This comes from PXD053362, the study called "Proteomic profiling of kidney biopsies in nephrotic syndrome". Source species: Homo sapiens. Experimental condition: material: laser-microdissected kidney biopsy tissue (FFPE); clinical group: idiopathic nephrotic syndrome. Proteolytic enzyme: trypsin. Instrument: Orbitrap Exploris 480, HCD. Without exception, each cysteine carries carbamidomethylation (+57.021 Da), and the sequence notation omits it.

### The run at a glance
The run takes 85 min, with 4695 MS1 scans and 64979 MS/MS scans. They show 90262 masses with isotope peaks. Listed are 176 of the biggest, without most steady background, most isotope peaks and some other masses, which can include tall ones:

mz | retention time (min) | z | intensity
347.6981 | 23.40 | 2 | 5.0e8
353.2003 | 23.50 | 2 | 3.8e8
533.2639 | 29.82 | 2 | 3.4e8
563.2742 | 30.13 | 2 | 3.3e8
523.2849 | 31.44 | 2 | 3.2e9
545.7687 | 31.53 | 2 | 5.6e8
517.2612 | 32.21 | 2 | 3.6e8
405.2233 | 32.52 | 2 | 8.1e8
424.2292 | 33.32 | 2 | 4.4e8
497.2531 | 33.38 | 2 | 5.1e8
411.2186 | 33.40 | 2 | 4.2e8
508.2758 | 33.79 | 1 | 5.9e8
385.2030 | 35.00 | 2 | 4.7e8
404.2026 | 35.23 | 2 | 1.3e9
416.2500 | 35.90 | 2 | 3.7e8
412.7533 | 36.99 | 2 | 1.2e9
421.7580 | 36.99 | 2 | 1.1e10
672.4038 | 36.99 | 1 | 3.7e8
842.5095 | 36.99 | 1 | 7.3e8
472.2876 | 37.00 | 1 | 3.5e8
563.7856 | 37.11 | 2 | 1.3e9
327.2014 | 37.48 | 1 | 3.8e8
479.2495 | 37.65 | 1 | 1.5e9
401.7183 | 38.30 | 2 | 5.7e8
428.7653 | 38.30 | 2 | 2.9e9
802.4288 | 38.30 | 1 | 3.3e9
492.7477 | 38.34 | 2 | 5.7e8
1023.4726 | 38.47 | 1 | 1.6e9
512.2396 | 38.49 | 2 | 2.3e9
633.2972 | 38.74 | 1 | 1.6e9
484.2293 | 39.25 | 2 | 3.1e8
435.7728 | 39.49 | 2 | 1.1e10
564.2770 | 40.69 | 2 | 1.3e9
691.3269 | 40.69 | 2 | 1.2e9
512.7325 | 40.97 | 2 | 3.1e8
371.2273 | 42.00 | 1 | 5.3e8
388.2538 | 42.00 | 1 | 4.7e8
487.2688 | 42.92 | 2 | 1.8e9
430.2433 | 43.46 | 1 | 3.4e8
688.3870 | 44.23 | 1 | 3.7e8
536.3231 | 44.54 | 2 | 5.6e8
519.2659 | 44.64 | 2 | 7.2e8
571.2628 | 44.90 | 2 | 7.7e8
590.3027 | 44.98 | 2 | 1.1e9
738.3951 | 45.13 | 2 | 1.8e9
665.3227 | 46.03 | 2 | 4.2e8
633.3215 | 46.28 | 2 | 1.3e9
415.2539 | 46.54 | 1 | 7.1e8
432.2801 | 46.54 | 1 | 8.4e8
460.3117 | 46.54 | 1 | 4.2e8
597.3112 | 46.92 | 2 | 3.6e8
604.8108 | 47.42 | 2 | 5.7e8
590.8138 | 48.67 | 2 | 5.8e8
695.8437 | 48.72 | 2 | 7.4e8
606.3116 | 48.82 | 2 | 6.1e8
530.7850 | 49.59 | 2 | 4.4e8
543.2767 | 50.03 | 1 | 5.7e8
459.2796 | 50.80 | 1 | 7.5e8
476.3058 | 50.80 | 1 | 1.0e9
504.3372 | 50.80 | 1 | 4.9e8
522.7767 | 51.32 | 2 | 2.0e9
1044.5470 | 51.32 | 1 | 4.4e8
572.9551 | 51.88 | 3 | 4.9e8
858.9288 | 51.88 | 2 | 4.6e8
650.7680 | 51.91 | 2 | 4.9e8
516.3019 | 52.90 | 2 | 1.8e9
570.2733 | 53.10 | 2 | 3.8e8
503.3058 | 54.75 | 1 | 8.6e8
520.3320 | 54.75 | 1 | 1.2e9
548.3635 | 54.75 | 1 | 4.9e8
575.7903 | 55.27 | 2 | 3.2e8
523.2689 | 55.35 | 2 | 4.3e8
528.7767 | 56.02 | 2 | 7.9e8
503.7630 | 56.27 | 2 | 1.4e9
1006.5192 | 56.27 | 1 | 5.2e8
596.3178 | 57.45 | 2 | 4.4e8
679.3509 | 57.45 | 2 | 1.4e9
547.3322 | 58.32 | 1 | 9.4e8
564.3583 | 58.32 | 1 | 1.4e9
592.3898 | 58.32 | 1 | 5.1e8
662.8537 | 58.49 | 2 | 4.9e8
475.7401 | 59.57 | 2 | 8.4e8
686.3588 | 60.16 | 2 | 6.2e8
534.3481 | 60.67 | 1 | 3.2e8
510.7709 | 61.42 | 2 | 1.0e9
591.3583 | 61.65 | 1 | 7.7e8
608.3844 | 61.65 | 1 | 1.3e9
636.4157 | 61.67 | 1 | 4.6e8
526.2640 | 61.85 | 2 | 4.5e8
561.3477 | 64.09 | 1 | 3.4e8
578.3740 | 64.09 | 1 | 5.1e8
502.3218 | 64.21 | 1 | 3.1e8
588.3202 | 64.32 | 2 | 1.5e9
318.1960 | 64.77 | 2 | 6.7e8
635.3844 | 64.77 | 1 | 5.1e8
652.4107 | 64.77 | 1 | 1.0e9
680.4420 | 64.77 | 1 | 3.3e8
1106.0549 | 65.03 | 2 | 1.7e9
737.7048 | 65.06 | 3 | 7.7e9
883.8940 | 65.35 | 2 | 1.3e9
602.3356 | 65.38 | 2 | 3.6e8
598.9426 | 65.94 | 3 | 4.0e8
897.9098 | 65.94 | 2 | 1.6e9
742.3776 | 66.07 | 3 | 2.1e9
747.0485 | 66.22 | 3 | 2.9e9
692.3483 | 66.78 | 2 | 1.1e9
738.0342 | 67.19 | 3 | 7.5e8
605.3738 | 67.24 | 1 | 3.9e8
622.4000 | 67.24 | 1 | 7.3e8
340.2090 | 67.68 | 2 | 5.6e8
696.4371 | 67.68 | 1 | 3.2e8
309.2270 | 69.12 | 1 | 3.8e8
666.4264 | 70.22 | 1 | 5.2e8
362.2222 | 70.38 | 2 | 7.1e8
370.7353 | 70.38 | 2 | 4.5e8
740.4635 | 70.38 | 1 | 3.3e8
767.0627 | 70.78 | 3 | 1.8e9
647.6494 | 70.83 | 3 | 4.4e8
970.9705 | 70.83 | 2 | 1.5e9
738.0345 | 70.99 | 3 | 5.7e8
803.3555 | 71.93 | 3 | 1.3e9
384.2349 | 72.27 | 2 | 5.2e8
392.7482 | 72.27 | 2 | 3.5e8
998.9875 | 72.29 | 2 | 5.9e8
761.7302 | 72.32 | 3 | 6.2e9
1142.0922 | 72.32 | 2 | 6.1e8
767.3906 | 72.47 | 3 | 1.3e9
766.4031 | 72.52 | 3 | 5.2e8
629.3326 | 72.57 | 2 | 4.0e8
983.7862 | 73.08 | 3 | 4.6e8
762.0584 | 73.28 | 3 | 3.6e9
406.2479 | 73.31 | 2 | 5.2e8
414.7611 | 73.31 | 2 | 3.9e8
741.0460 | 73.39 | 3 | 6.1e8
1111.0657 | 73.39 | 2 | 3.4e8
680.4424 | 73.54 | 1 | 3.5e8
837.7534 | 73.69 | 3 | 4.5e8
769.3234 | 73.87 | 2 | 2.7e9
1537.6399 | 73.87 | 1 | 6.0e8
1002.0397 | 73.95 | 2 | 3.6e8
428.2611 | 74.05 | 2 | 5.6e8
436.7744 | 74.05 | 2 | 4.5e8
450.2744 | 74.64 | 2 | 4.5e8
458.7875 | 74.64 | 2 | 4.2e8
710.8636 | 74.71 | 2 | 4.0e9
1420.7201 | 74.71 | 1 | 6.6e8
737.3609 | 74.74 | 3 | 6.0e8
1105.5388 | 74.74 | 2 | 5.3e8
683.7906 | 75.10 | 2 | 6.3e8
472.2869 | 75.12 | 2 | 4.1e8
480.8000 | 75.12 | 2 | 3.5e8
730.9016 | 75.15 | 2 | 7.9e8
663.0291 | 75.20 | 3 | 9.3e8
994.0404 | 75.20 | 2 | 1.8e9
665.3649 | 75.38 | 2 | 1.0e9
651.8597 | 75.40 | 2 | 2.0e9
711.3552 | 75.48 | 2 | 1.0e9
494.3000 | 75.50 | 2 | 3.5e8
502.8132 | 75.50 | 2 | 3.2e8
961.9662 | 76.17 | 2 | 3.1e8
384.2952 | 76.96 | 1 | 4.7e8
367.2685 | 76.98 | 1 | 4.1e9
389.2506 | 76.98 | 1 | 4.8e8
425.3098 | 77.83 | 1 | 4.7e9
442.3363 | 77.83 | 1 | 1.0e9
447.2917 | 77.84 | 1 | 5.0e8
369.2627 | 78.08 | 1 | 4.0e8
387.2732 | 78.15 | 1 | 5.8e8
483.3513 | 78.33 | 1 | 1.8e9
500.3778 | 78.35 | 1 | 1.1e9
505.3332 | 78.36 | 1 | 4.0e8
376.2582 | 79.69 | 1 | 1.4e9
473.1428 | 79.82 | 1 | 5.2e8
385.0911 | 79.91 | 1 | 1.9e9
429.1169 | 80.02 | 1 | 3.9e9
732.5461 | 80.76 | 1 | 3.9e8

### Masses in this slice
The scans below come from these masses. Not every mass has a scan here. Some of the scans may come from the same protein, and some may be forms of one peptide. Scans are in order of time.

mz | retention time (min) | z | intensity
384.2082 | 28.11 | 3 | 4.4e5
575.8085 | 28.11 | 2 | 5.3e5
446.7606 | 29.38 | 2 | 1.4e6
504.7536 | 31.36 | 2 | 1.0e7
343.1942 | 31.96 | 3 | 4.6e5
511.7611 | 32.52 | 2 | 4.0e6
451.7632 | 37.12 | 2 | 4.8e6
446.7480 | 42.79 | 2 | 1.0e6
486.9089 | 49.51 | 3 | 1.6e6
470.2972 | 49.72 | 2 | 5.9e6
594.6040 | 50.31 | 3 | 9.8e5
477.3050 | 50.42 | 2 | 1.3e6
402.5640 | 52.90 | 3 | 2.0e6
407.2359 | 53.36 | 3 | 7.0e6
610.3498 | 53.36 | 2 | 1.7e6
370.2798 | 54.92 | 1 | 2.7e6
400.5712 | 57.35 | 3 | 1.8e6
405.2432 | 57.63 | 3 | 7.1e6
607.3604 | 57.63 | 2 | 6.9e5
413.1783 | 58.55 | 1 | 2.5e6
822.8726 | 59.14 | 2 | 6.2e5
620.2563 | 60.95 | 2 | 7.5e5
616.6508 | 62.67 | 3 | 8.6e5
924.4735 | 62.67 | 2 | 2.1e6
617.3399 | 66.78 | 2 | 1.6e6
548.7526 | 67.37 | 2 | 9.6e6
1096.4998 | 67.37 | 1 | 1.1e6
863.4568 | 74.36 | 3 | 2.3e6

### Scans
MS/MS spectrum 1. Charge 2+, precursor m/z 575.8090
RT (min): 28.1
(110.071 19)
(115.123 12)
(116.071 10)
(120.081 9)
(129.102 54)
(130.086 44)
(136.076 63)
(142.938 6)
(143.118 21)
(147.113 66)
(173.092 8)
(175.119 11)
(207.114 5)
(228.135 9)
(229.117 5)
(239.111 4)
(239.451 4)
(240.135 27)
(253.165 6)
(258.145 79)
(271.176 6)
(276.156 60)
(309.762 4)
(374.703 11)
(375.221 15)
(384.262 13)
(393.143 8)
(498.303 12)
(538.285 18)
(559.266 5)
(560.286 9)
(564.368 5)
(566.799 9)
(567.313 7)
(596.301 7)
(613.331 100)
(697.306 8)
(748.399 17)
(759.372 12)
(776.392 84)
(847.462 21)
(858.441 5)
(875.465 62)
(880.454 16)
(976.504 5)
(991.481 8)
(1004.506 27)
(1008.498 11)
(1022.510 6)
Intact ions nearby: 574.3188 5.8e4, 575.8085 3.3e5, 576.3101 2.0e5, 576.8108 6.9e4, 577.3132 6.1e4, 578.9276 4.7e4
Plausible peptides:
1. K[Methyl]QINDYVEK [probable, 90%]
Marked peaks:
115.12,a1
129.10,y1-H2O
130.09,y1-NH3
136.08,immonium Y
147.11,y1
228.14,int. IN
229.12,int. VE
253.17,b2-H2O
258.15,y2-H2O
271.18,b2
276.16,y2
375.22,y3
384.26,b3
393.14,int. NDY
498.30,b4
538.29,y4
566.80,parent-H2O++
596.30,b5-NH3
613.33,b5
748.40,a6
759.37,b6-NH3
776.39,b6
847.46,a7
858.44,b7-NH3
875.47,b7
976.50,a8
991.48,y8-NH3
1004.51,b8
1008.50,y8

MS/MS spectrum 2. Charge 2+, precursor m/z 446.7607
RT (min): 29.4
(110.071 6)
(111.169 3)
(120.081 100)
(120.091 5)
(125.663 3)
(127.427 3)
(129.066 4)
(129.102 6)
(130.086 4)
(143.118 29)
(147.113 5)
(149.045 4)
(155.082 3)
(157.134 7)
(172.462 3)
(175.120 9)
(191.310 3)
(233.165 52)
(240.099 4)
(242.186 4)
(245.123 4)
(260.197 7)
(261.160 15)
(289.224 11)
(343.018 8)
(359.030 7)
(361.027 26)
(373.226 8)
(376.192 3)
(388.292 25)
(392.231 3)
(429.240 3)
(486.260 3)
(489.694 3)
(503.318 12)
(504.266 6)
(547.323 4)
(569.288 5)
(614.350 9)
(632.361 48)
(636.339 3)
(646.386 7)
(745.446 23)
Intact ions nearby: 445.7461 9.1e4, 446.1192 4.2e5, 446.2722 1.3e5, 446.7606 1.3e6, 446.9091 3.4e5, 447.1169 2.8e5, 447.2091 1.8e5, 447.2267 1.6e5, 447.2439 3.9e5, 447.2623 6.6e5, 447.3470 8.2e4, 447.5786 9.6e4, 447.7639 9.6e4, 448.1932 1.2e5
Plausible peptides:
1. FLEDVK[Methyl]K [probable, 90%]
Marked peaks:
120.08,immonium F
129.10,y1-H2O
130.09,y1-NH3
147.11,y1
233.17,a2
242.19,int. VK[Methyl]
261.16,b2
289.22,y2
373.23,y6++
388.29,y3
503.32,y4
614.35,y5-H2O
632.36,y5
745.45,y6

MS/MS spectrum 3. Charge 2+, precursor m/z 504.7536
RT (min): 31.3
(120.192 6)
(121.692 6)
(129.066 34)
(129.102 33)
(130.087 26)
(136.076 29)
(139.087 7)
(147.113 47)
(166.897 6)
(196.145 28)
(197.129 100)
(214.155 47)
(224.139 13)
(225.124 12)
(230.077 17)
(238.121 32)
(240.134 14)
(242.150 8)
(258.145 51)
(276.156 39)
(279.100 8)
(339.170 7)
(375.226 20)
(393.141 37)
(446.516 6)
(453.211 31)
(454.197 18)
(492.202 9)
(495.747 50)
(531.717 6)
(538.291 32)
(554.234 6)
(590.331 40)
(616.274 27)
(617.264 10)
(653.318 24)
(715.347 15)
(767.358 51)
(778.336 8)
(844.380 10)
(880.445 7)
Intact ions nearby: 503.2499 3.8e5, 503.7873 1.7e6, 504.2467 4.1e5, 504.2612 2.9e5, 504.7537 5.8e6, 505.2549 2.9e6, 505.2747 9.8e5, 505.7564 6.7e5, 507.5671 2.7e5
Relative to scan 1, this peptide measures about 142.11 Da lighter. Recurring here: scan 1's y1, y2, y3 and y4. Moved by the same mass: scan 1's b3 to 242.15 (b2 here).
Plausible peptides:
1. QINDYVEK [secure, 99%]
Marked peaks:
129.10,y1-H2O
130.09,y1-NH3
136.08,immonium Y
147.11,y1
214.16,a2
224.14,b2-H2O
225.12,b2-NH3
230.08,int. ND
242.15,b2
258.15,y2-H2O
276.16,y2
279.10,int. DY
339.17,b3-NH3
375.23,y3
393.14,int. NDY
453.21,b4-H2O
454.20,b4-NH3
495.75,parent-H2O++
538.29,y4
616.27,b5-H2O
617.26,b5-NH3
653.32,y5
715.35,b6-H2O
767.36,y6
844.38,b7-H2O
880.45,y7

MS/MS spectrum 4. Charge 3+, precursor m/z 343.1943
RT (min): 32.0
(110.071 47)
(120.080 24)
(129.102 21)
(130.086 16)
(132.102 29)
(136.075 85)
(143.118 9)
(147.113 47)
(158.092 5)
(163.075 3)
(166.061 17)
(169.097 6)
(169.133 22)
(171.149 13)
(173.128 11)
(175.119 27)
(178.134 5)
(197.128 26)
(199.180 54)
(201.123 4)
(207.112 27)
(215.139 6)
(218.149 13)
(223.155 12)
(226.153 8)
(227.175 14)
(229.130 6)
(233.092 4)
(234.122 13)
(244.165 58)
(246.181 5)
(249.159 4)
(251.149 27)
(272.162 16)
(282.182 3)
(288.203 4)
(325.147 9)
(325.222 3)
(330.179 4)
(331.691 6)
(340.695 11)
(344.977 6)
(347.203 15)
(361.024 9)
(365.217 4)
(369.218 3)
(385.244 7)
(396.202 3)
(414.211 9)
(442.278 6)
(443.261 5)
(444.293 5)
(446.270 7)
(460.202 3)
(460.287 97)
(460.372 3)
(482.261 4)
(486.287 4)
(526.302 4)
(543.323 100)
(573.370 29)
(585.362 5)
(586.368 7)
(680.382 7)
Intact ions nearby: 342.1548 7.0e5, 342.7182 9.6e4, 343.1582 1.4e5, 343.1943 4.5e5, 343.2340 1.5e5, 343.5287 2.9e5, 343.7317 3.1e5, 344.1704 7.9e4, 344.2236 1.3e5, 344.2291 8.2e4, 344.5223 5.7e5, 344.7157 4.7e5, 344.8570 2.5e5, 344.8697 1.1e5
Plausible peptides:
1. AYLHPALSR [probable, 95%]
Marked peaks:
110.07,immonium H
136.08,immonium Y
158.09,y1-NH3
175.12,y1
207.11,a2
234.12,b4-H2O++
272.16,y5++
282.18,int. PAL
330.18,b3-H2O
331.69,y6-H2O++
340.70,y6++
414.21,int. YLH
446.27,y4
526.30,y5-NH3
543.32,y5
680.38,y6

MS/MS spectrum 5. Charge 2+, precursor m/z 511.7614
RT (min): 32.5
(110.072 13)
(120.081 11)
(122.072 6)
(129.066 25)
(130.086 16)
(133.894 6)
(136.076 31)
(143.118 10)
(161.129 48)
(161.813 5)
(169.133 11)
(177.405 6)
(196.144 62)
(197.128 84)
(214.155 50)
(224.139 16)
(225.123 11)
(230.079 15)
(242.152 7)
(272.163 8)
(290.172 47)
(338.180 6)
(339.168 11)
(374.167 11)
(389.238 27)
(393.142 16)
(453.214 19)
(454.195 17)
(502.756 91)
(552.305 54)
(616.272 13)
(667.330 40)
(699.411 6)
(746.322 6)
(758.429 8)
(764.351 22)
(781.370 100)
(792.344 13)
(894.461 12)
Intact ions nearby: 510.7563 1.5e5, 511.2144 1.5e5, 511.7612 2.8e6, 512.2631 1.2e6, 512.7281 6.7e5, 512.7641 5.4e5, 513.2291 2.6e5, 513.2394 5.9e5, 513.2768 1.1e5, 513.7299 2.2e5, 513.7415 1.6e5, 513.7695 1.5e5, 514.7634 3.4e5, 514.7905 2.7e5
Relative to scan 3, the neutral mass is about 14.02 Da heavier. Recurring here: that scan's b2. Shifted by that mass: that scan's y1 to 161.13, y2 to 290.17, y3 to 389.24, y4 to 552.31, y5 to 667.33.
Plausible peptides:
1. QINDYVEK[Methyl] [favoured, 70%]
2. QINDYVE[Methyl]K [outside chance, 20%]
The fragments leave the site open.
Marked peaks (first sequence):
136.08,immonium Y
143.12,y1-H2O
161.13,y1
214.16,a2
224.14,b2-H2O
225.12,b2-NH3
230.08,int. ND
242.15,b2
272.16,y2-H2O
290.17,y2
338.18,b3-H2O
339.17,b3-NH3
389.24,y3
393.14,int. NDY
453.21,b4-H2O
454.20,b4-NH3
502.76,parent-H2O++
552.31,y4
616.27,b5-H2O
667.33,y5
764.35,y6-NH3
781.37,y6
894.46,y7

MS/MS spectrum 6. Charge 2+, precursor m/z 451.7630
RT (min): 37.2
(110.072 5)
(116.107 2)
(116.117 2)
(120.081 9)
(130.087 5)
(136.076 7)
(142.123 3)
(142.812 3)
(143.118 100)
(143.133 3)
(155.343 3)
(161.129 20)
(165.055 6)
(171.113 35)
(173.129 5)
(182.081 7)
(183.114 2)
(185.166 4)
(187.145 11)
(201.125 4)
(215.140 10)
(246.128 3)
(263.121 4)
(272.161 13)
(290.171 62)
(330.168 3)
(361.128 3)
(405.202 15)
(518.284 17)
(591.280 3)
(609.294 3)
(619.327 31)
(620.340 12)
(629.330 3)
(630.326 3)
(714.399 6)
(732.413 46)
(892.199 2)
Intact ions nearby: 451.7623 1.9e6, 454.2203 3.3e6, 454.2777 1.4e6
Plausible peptides:
1. AVLTIDEK[Methyl] [probable, 85%]
2. AVLTIDE[Methyl]K [outside chance, 5%]
The fragments leave the site open.
Marked peaks (first sequence):
143.12,a2
161.13,y1
171.11,b2
187.15,int. LT-CO
215.14,int. LT
272.16,y2-H2O
290.17,y2
330.17,int. TID
405.20,y3
518.28,y4
619.33,y5
714.40,y6-H2O
732.41,y6

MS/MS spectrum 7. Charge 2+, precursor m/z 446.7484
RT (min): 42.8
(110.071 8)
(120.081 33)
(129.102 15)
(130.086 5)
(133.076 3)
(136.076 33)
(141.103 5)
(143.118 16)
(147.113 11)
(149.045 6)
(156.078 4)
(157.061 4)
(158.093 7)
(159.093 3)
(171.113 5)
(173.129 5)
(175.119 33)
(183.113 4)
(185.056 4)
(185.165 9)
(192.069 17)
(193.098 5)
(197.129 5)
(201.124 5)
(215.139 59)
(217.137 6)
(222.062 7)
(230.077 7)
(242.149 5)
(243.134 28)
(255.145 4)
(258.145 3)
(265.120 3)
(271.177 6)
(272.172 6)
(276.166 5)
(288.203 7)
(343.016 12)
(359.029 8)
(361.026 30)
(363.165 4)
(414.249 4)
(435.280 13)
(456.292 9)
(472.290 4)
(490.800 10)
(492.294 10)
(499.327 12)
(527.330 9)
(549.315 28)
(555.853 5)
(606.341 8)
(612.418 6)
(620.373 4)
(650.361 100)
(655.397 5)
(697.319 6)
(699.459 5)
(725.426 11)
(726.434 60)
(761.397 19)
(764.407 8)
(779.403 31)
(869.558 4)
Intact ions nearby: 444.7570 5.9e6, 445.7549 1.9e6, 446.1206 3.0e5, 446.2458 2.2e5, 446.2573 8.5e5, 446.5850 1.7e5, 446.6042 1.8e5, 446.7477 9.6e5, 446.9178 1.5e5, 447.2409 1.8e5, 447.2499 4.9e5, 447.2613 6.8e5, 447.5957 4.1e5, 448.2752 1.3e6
Plausible peptides:
1. LETGGFIR [secure, 99%]
Marked peaks:
120.08,immonium F
158.09,y1-NH3
175.12,y1
215.14,a2
243.13,b2
271.18,y2-NH3
288.20,y2
363.17,int. TGGF
492.29,y4
549.32,y5
650.36,y6
761.40,y7-H2O
779.40,y7

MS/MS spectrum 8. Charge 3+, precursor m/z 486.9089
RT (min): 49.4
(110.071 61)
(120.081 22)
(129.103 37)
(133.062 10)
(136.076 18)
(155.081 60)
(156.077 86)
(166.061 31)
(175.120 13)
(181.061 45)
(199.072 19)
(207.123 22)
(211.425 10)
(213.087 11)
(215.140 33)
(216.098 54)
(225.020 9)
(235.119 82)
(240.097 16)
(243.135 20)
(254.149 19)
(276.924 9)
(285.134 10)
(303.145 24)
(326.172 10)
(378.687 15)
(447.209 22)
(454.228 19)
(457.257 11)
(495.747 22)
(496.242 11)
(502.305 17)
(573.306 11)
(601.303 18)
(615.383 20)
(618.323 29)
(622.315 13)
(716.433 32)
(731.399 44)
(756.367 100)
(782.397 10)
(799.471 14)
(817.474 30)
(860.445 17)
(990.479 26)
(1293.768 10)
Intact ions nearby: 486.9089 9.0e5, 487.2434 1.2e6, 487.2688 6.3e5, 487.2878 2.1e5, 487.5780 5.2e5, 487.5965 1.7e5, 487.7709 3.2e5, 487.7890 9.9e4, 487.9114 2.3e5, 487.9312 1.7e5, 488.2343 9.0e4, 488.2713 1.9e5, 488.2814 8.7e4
Plausible peptides:
1. SQPGVPHPDIQFH [secure, 99%]
Marked peaks:
110.07,immonium H
120.08,immonium F
156.08,y1
199.07,b2-NH3
216.10,b2
254.15,int. PGV
285.13,y2-H2O
303.15,y2
326.17,int. PDI
378.69,y6++
454.23,int. PDIQ
495.75,y8++
622.32,y11++
756.37,y6
782.40,b8-H2O
990.48,y8

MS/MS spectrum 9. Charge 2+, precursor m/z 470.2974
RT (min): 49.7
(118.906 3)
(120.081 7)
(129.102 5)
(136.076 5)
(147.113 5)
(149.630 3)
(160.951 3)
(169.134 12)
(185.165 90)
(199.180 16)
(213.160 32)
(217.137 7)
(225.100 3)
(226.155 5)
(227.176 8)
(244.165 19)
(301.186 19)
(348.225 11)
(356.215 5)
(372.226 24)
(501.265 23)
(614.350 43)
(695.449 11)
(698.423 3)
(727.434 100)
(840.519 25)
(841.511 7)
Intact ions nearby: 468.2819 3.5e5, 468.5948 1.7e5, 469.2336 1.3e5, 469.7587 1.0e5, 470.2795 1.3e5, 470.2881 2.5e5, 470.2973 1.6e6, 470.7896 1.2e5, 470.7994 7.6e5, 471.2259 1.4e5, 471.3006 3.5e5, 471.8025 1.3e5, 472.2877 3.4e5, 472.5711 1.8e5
Plausible peptides:
1. VLLLEAGPK [secure, 99%]
Marked peaks:
129.10,y1-H2O
147.11,y1
185.17,a2
199.18,int. LL-CO
213.16,b2
226.16,y2-H2O
227.18,int. LL
244.17,y2
301.19,y3
356.22,int. LLE
372.23,y4
501.27,y5
614.35,y6
727.43,y7
840.52,y8

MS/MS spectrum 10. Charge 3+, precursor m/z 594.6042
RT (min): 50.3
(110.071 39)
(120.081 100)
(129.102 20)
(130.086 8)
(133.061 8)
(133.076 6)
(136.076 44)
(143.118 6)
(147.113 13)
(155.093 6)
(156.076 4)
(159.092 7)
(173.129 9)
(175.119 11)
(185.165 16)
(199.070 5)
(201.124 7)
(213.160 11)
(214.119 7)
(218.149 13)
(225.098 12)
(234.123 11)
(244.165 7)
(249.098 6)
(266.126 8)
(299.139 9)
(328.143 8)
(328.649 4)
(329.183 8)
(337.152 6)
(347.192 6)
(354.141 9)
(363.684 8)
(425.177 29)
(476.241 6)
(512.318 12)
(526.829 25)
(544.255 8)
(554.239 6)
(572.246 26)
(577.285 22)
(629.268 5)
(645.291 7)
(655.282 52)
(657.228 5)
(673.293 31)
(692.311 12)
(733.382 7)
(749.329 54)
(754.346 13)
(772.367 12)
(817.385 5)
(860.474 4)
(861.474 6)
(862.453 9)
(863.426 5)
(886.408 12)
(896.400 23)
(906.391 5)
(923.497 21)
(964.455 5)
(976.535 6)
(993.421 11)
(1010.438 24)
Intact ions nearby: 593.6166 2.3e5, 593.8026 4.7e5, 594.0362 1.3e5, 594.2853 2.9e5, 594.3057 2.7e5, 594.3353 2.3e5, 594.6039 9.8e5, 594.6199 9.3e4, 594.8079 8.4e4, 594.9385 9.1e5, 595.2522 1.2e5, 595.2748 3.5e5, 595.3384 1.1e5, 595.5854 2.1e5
Plausible peptides:
1. HSEAFTVNFGDTEEAK [secure, 99%]
Marked peaks:
110.07,immonium H
120.08,immonium F
129.10,y1-H2O
130.09,y1-NH3
147.11,y1
201.12,y2-NH3
214.12,int. VN
218.15,y2
225.10,b2
328.14,b6-H2O++
329.18,y3-H2O
337.15,b6++
347.19,y3
354.14,b3
425.18,b4
476.24,y4
544.26,a5
554.24,b5-H2O
572.25,b5
577.29,y5
655.28,b6-H2O
673.29,b6
692.31,y6
749.33,y7
754.35,b7-H2O
772.37,b7
886.41,b8
896.40,y8
993.42,y9-NH3
1010.44,y9

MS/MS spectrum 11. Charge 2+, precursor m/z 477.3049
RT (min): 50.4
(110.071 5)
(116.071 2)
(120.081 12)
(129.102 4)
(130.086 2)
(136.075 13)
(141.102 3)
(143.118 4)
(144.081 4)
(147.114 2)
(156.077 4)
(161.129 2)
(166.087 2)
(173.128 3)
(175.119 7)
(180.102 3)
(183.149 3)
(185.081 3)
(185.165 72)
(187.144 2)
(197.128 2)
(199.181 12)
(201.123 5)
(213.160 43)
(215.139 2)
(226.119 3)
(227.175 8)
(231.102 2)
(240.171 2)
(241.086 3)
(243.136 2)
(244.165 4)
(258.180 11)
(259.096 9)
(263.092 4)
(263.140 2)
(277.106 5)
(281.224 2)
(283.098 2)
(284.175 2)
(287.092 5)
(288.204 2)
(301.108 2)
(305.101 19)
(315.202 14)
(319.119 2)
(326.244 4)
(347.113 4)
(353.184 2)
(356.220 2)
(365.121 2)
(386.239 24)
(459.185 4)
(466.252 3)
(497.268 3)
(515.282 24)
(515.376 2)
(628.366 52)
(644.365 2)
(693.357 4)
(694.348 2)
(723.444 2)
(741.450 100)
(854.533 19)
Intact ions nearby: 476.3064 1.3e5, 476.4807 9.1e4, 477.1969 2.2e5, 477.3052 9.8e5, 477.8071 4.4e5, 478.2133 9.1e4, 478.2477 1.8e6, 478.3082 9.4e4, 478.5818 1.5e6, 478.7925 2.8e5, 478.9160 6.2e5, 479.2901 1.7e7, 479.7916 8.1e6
Plausible peptides: no confident match

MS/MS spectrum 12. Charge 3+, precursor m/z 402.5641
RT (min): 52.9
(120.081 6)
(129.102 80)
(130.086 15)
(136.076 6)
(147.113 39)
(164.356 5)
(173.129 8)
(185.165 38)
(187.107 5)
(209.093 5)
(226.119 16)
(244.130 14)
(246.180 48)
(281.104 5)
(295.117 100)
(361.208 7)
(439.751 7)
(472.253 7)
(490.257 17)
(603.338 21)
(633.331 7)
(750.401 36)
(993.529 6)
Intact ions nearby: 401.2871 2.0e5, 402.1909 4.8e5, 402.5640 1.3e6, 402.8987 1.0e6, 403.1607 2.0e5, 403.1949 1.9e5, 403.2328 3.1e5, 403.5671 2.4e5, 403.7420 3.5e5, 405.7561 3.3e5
Plausible peptides:
1. LVDKFLEDVK [secure, 99%]
Marked peaks:
120.08,immonium F
129.10,y1-H2O
130.09,y1-NH3
147.11,y1
185.17,a2
244.13,int. DK
246.18,y2
361.21,y3
439.75,y7++
490.26,y4
603.34,y5
750.40,y6
993.53,y8

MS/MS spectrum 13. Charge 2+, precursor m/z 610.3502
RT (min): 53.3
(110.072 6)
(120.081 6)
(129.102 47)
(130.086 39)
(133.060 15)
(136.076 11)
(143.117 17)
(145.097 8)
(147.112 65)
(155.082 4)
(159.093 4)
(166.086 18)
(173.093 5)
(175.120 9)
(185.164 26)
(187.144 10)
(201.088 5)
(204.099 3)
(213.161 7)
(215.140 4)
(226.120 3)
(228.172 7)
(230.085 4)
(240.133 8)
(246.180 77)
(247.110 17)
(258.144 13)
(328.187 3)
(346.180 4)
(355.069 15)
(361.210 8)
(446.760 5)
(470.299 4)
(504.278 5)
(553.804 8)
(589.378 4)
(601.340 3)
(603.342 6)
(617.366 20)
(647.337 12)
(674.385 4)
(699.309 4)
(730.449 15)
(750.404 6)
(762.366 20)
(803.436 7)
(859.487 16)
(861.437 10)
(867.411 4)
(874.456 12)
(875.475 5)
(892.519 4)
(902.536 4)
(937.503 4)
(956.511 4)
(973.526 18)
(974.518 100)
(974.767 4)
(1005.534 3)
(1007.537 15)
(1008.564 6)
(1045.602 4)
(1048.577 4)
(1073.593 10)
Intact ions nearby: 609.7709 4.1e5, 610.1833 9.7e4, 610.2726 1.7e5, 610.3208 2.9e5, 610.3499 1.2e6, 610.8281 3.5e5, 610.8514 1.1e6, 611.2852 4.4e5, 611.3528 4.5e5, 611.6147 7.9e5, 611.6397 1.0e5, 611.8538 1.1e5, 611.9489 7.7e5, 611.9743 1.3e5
Against scan 12, this peptide measures about 14.02 Da heavier. The peaks in common include scan 12's y1, y2, y3, y5 and y6. Moved by the same mass, divided by the ion's charge: scan 12's y7++ to 446.76, y8 to 1007.54.
Plausible peptides:
1. LVDK[Methyl]FLEDVK [probable, 90%]
Marked peaks:
120.08,immonium F
129.10,y1-H2O
130.09,y1-NH3
147.11,y1
185.16,a2
213.16,b2
228.17,y2-H2O
246.18,y2
258.14,int. DK[Methyl]
328.19,b3
361.21,y3
446.76,y7++
470.30,b4
504.28,y8++
553.80,y9++
601.34,parent-H2O++
603.34,y5
617.37,b5
730.45,b6
750.40,y6
859.49,b7
875.48,y7-NH3
892.52,y7
956.51,b8-H2O
974.52,b8
1007.54,y8
1073.59,b9

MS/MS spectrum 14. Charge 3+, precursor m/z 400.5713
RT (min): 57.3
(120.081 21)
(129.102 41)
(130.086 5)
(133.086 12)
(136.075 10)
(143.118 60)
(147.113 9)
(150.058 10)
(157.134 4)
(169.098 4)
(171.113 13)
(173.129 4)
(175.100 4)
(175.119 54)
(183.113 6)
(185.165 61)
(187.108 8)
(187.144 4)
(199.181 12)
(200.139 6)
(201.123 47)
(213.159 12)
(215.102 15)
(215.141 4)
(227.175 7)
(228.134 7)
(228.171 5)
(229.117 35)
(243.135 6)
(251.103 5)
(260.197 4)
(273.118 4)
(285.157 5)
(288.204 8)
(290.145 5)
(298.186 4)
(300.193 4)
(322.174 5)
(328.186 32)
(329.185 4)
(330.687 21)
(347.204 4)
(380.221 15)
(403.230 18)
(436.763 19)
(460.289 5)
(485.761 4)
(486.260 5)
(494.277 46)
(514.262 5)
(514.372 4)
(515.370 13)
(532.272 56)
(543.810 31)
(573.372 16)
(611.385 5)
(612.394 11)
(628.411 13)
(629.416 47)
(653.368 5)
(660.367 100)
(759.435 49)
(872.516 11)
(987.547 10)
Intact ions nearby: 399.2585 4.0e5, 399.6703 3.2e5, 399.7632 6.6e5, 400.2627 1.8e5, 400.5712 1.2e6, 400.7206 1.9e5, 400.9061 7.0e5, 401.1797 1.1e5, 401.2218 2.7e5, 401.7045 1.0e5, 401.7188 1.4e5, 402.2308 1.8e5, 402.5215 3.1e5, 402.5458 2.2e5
Plausible peptides:
1. IVDLVKELDR [secure, 99%]
Marked peaks:
175.12,y1
185.17,a2
187.11,int. VD-CO
201.12,int. DL-CO
213.16,b2
215.10,int. VD
215.14,int. EL-CO
228.17,int. VK
229.12,int. DL
243.14,int. EL
273.12,y2-NH3
290.15,y2
300.19,a3
322.17,y5-NH3++
328.19,b3
330.69,y5++
380.22,y6++
403.23,y3
436.76,y7++
485.76,y8-NH3++
486.26,y8-NH3++ isotope
494.28,y8++
514.26,y4-H2O
532.27,y4
543.81,y9++
660.37,y5
759.44,y6
872.52,y7
987.55,y8

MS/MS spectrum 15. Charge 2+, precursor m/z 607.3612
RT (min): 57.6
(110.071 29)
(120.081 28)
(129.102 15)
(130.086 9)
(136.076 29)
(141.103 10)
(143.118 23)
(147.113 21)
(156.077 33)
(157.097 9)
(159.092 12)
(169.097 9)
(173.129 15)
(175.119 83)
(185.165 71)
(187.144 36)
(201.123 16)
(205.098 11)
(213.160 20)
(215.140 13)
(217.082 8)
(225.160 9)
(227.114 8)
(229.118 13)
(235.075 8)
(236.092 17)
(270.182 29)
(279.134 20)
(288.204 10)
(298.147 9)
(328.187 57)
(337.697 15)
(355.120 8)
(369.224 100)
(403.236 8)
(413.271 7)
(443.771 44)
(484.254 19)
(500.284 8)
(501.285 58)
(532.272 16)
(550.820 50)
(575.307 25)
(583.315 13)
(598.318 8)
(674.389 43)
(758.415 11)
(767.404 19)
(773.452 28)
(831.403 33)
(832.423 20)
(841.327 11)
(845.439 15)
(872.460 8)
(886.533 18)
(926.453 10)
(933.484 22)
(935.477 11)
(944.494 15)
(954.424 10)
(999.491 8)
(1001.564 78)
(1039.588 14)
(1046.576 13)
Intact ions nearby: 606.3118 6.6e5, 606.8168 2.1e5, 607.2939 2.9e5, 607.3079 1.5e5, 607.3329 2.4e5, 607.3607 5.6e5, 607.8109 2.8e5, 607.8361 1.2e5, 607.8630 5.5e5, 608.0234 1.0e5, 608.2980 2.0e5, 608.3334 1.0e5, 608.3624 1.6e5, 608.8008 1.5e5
Relative to scan 14, this peptide measures about 14.02 Da heavier. Recurring here: that scan's b2, b3, y1, y3 and y4. Shifted by that mass, divided by the ion's charge: that scan's y5 to 674.39, y5++ to 337.70, y6 to 773.45, y7 to 886.53, y7++ to 443.77.
Plausible peptides:
1. IVDLVK[Methyl]ELDR [probable, 85%]
2. something else [outside chance, 15%]
Marked peaks:
175.12,y1
185.17,a2
201.12,int. DL-CO
213.16,b2
229.12,int. DL
328.19,b3
337.70,y5++
403.24,y3
443.77,y7++
501.29,y8++
532.27,y4
550.82,y9++
674.39,y5
773.45,y6
886.53,y7
1001.56,y8

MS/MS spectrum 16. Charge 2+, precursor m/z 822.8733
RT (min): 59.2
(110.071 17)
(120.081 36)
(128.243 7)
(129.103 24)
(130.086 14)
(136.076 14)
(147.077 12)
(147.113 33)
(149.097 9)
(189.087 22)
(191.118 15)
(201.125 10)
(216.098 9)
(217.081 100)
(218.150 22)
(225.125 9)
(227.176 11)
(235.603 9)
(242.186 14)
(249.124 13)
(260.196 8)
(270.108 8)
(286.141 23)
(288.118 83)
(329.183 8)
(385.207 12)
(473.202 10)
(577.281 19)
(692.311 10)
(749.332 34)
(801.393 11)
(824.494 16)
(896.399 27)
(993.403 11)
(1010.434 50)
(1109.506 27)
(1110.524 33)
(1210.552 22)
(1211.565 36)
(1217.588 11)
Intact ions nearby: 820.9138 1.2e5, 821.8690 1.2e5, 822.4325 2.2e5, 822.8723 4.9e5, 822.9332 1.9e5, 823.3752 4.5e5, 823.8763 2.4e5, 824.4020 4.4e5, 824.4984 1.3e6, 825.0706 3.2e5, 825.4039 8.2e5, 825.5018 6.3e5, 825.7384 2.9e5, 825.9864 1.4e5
Against scan 10, the neutral mass is about 137.06 Da lighter. Recurring here: scan 10's y1, y2, y5, y6 and y9. Moved by the same mass: that scan's b3 to 217.08 (b2 here), b4 to 288.12 (b3 here), b8 to 749.33 (b7 here).
Plausible peptides:
1. SEAFTVNFGDTEEAK [secure, 99%]
Marked peaks:
120.08,immonium F
129.10,y1-H2O
130.09,y1-NH3
147.11,y1
189.09,a2
201.13,y2-NH3
217.08,b2
218.15,y2
249.12,int. FT
270.11,b3-H2O
288.12,b3
329.18,y3-H2O
577.28,y5
692.31,y6
749.33,b7
896.40,b8
993.40,y9-NH3
1010.43,y9
1109.51,y10
1210.55,y11

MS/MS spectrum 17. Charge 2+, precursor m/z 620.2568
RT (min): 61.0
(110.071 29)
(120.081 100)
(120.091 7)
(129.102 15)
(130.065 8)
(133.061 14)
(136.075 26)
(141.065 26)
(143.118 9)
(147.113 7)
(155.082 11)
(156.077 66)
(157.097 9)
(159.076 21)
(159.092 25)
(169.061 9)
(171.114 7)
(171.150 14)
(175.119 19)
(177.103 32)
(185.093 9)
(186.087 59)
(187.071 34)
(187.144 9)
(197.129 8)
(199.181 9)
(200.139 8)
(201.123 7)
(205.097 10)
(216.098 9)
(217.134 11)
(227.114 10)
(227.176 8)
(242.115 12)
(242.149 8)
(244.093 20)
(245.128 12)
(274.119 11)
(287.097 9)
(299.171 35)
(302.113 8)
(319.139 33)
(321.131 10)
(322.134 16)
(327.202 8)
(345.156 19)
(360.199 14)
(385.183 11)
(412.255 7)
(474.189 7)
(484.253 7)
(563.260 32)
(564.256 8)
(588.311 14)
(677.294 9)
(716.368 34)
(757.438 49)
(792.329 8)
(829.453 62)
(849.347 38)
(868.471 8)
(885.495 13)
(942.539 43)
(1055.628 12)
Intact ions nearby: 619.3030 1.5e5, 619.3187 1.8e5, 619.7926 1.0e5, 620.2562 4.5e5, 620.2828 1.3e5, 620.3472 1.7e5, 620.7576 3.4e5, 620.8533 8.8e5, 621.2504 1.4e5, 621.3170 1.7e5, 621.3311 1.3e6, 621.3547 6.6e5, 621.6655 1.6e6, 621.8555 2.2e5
Plausible peptides:
1. ADGFGDNPFYH [secure, 99%]
Marked peaks:
110.07,immonium H
120.08,immonium F
136.08,immonium Y
156.08,y1
159.08,a2
169.06,b2-H2O
187.07,b2
216.10,a3
244.09,b3
287.10,int. GDN
319.14,y2
563.26,y4
792.33,y6
849.35,y7

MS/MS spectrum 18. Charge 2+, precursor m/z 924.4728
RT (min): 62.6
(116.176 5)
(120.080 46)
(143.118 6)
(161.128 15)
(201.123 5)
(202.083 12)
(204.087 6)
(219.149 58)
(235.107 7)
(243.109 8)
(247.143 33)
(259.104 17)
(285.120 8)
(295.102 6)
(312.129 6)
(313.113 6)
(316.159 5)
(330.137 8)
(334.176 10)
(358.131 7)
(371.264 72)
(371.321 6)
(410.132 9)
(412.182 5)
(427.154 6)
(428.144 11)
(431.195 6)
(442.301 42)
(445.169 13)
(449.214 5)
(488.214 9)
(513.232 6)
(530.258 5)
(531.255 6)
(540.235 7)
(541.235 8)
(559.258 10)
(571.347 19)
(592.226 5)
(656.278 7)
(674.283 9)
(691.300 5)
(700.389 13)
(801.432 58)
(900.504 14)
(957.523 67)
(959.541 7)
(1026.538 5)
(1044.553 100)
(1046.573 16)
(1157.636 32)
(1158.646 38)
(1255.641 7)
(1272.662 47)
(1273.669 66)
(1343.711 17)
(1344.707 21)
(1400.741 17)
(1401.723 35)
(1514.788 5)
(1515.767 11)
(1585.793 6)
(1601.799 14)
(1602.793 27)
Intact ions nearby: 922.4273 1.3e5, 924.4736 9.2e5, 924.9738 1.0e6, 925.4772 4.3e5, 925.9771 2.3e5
Plausible peptides: none found

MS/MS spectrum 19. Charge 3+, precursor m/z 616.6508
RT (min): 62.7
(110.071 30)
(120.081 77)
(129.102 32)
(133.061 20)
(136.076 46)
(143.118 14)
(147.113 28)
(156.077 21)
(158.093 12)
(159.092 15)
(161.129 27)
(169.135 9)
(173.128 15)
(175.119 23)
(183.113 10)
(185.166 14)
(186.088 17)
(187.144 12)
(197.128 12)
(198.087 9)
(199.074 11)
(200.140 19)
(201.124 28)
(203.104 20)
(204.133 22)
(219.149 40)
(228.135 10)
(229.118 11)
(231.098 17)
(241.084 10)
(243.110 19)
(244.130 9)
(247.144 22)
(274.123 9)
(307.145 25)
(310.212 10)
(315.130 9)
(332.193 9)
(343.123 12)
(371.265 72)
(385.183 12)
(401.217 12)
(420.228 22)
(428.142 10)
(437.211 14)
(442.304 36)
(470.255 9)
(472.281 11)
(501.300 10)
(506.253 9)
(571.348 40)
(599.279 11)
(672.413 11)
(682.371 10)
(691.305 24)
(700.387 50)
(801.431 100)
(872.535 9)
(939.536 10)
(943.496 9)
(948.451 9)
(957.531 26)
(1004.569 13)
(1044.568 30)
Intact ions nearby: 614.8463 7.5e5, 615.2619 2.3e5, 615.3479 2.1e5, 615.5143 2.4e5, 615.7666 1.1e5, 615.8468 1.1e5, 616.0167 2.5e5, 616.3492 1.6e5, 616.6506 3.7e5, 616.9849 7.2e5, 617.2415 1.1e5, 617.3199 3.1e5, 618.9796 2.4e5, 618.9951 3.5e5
Plausible peptides: unassigned

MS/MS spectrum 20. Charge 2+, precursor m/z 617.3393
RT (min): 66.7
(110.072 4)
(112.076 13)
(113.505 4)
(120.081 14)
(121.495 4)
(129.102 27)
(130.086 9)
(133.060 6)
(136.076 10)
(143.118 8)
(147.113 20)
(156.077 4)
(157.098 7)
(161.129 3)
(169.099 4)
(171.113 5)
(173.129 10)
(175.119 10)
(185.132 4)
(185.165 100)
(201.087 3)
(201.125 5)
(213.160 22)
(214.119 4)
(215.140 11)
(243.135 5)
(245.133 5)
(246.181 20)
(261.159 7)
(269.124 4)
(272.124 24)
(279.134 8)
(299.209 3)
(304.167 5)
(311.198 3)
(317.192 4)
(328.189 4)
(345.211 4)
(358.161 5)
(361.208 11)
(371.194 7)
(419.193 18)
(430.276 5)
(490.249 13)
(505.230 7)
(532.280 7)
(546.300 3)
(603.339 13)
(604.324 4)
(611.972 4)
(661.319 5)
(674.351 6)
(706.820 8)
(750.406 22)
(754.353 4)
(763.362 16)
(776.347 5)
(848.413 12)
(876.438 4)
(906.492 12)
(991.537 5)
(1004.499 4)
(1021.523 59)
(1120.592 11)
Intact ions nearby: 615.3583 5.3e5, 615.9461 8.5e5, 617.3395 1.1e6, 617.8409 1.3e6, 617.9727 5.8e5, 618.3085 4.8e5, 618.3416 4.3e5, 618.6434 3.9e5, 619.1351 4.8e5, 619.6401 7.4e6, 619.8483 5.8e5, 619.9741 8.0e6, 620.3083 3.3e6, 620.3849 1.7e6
Against scan 12, the neutral mass is about 27.99 Da heavier. The peaks in common include scan 12's y1, y2, y3, y4, y5 and y6. Moved by the same mass: scan 12's y8 to 1021.52.
Plausible peptides:
1. LVDK[Formyl]FLEDVK [probable, 90%]
Marked peaks:
120.08,immonium F
129.10,y1-H2O
130.09,y1-NH3
147.11,y1
185.17,a2
213.16,b2
215.14,int. LE-CO
243.14,int. LE
246.18,y2
261.16,int. FL
272.12,int. DK[Formyl]
304.17,int. K[Formyl]F
328.19,b3
358.16,int. LED
361.21,y3
371.19,int. VDK[Formyl]
419.19,int. DK[Formyl]F
490.25,y4
505.23,int. FLED
532.28,int. DK[Formyl]FL
603.34,y5
750.41,y6
906.49,y7
1004.50,y8-NH3
1021.52,y8
1120.59,y9

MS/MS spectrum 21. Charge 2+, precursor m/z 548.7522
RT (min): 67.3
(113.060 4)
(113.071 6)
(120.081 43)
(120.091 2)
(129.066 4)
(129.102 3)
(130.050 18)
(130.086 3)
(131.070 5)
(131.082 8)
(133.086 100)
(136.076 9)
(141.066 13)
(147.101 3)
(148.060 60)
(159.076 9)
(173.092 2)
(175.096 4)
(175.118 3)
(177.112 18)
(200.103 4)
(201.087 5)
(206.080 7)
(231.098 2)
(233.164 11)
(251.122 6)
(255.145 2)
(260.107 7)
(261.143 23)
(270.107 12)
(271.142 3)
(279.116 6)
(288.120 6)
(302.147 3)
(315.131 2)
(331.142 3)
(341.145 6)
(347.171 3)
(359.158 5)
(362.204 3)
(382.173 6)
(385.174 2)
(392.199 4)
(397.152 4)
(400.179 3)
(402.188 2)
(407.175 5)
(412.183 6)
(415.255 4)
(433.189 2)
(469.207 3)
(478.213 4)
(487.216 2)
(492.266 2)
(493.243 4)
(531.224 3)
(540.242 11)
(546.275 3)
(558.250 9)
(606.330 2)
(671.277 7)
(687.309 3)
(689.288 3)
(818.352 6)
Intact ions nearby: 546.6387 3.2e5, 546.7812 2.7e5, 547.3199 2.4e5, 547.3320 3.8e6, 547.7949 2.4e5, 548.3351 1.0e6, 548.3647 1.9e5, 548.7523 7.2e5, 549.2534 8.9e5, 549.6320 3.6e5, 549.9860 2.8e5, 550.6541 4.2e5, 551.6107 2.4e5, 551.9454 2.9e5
Plausible peptides:
1. GTEAAGAMFLE [secure, 99%]
Marked peaks:
120.08,immonium F
129.07,int. AG
130.05,y1-H2O
131.08,a2
141.07,b2-H2O
148.06,y1
159.08,b2
173.09,int. EA-CO
200.10,int. AAG
201.09,int. EA
231.10,int. TE
251.12,int. MF-CO
260.11,int. GAM
261.14,y2
270.11,b3-H2O
271.14,int. AAGA
279.12,int. MF
288.12,b3
331.14,int. AGAM
341.15,b4-H2O
359.16,b4
392.20,int. MFL
407.18,int. GAMF
412.18,b5-H2O
469.21,b6-H2O
487.22,b6
540.24,parent-NH3++
558.25,b7
671.28,b8-H2O
689.29,b8
818.35,b9-H2O

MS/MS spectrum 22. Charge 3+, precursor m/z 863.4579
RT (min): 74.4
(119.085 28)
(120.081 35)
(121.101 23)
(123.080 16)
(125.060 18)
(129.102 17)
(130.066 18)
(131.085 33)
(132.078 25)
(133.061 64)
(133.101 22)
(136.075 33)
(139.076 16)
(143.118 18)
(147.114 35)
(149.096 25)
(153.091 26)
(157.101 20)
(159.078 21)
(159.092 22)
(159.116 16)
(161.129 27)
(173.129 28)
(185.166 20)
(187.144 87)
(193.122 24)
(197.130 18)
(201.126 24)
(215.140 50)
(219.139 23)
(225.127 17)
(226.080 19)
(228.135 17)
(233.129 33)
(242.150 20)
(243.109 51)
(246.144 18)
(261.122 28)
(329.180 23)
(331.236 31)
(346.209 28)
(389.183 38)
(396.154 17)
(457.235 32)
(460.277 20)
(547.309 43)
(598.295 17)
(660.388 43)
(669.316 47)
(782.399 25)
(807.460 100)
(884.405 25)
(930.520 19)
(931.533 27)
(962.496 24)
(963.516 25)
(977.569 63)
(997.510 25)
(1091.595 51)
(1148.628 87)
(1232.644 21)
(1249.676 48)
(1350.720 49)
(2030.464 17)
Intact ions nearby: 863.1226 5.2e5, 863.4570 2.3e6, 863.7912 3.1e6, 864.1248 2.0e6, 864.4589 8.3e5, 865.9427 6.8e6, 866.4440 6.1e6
Plausible peptides:
1. TLNQPDSQLQLTTGNGLFLSEGLK[Methyl] [uncertain, 50%]
2. TLNQPDSQLQLTTGNGLFLSE[Methyl]GLK [outside chance, 20%]
3. something else [outside chance, 30%]
The fragments leave the site open.
Marked peaks (first sequence):
120.08,immonium F
143.12,y1-H2O
159.08,int. TG
161.13,y1
187.14,a2
197.13,b2-H2O
215.14,b2
228.14,int. LN
242.15,int. QL
243.11,int. NQ
329.18,b3
331.24,y3
457.24,b4
460.28,y4
547.31,y5
660.39,y6
669.32,b6
807.46,y7
884.41,b8
977.57,y9
997.51,b9
1091.60,y10
1148.63,y11
1232.64,y12-NH3
1249.68,y12
1350.72,y13

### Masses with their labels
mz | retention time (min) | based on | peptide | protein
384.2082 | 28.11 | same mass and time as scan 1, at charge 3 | K[Methyl]QINDYVEK | SERPINA1
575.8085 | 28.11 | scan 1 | K[Methyl]QINDYVEK | SERPINA1
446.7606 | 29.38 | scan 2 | FLEDVK[Methyl]K | SERPINA1
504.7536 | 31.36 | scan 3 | QINDYVEK | SERPINA1
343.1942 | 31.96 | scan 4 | AYLHPALSR | CHDH
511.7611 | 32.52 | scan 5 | QINDYVEK[Methyl] (site uncertain) | SERPINA1
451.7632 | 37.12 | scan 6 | AVLTIDEK[Methyl] (site uncertain) | SERPINA1 (or a close relative)
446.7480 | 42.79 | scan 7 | LETGGFIR | CHDH
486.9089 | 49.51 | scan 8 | SQPGVPHPDIQFH | CHDH
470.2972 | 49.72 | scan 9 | VLLLEAGPK | CHDH
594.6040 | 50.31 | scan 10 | HSEAFTVNFGDTEEAK | SERPINA1
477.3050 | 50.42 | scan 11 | unknown | -
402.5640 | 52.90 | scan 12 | LVDKFLEDVK | SERPINA1
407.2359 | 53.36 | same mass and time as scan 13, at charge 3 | LVDK[Methyl]FLEDVK | SERPINA1
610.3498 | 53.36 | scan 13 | LVDK[Methyl]FLEDVK | SERPINA1
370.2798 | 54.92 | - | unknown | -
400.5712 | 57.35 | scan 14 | IVDLVKELDR | SERPINA1
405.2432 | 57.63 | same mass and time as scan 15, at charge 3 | IVDLVK[Methyl]ELDR | SERPINA1
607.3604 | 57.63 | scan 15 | IVDLVK[Methyl]ELDR | SERPINA1
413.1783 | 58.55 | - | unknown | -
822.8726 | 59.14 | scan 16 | SEAFTVNFGDTEEAK | SERPINA1
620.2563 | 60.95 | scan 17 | ADGFGDNPFYH | SAT2
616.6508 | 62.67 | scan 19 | unknown | -
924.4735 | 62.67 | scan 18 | unknown | -
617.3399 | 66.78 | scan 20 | LVDK[Formyl]FLEDVK | SERPINA1
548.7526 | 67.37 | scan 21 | GTEAAGAMFLE | SERPINA1
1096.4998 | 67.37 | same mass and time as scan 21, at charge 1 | GTEAAGAMFLE | SERPINA1
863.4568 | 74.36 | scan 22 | TLNQPDSQLQLTTGNGLFLSEGLK[Methyl] (uncertain) | SERPINA1, if the peptide is right

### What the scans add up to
- Scans 1, 2, 3, 5, 6, 10, 12, 13, 14, 15, 16, 20 and 21: 9 peptides of Alpha-1-antitrypsin (SERPINA1, P01009). These scans cover residues 150-160, 163-187, 193-202 and 360-378 of its 418 residues. 1 of the peptides could also come from a close relative. Scan 22 may belong here too.
- Scans 4, 7, 8 and 9: 4 peptides of Choline dehydrogenase, mitochondrial (CHDH, Q8NE62). These scans cover residues 67-75, 243-251 and 381-401 of its 594 residues.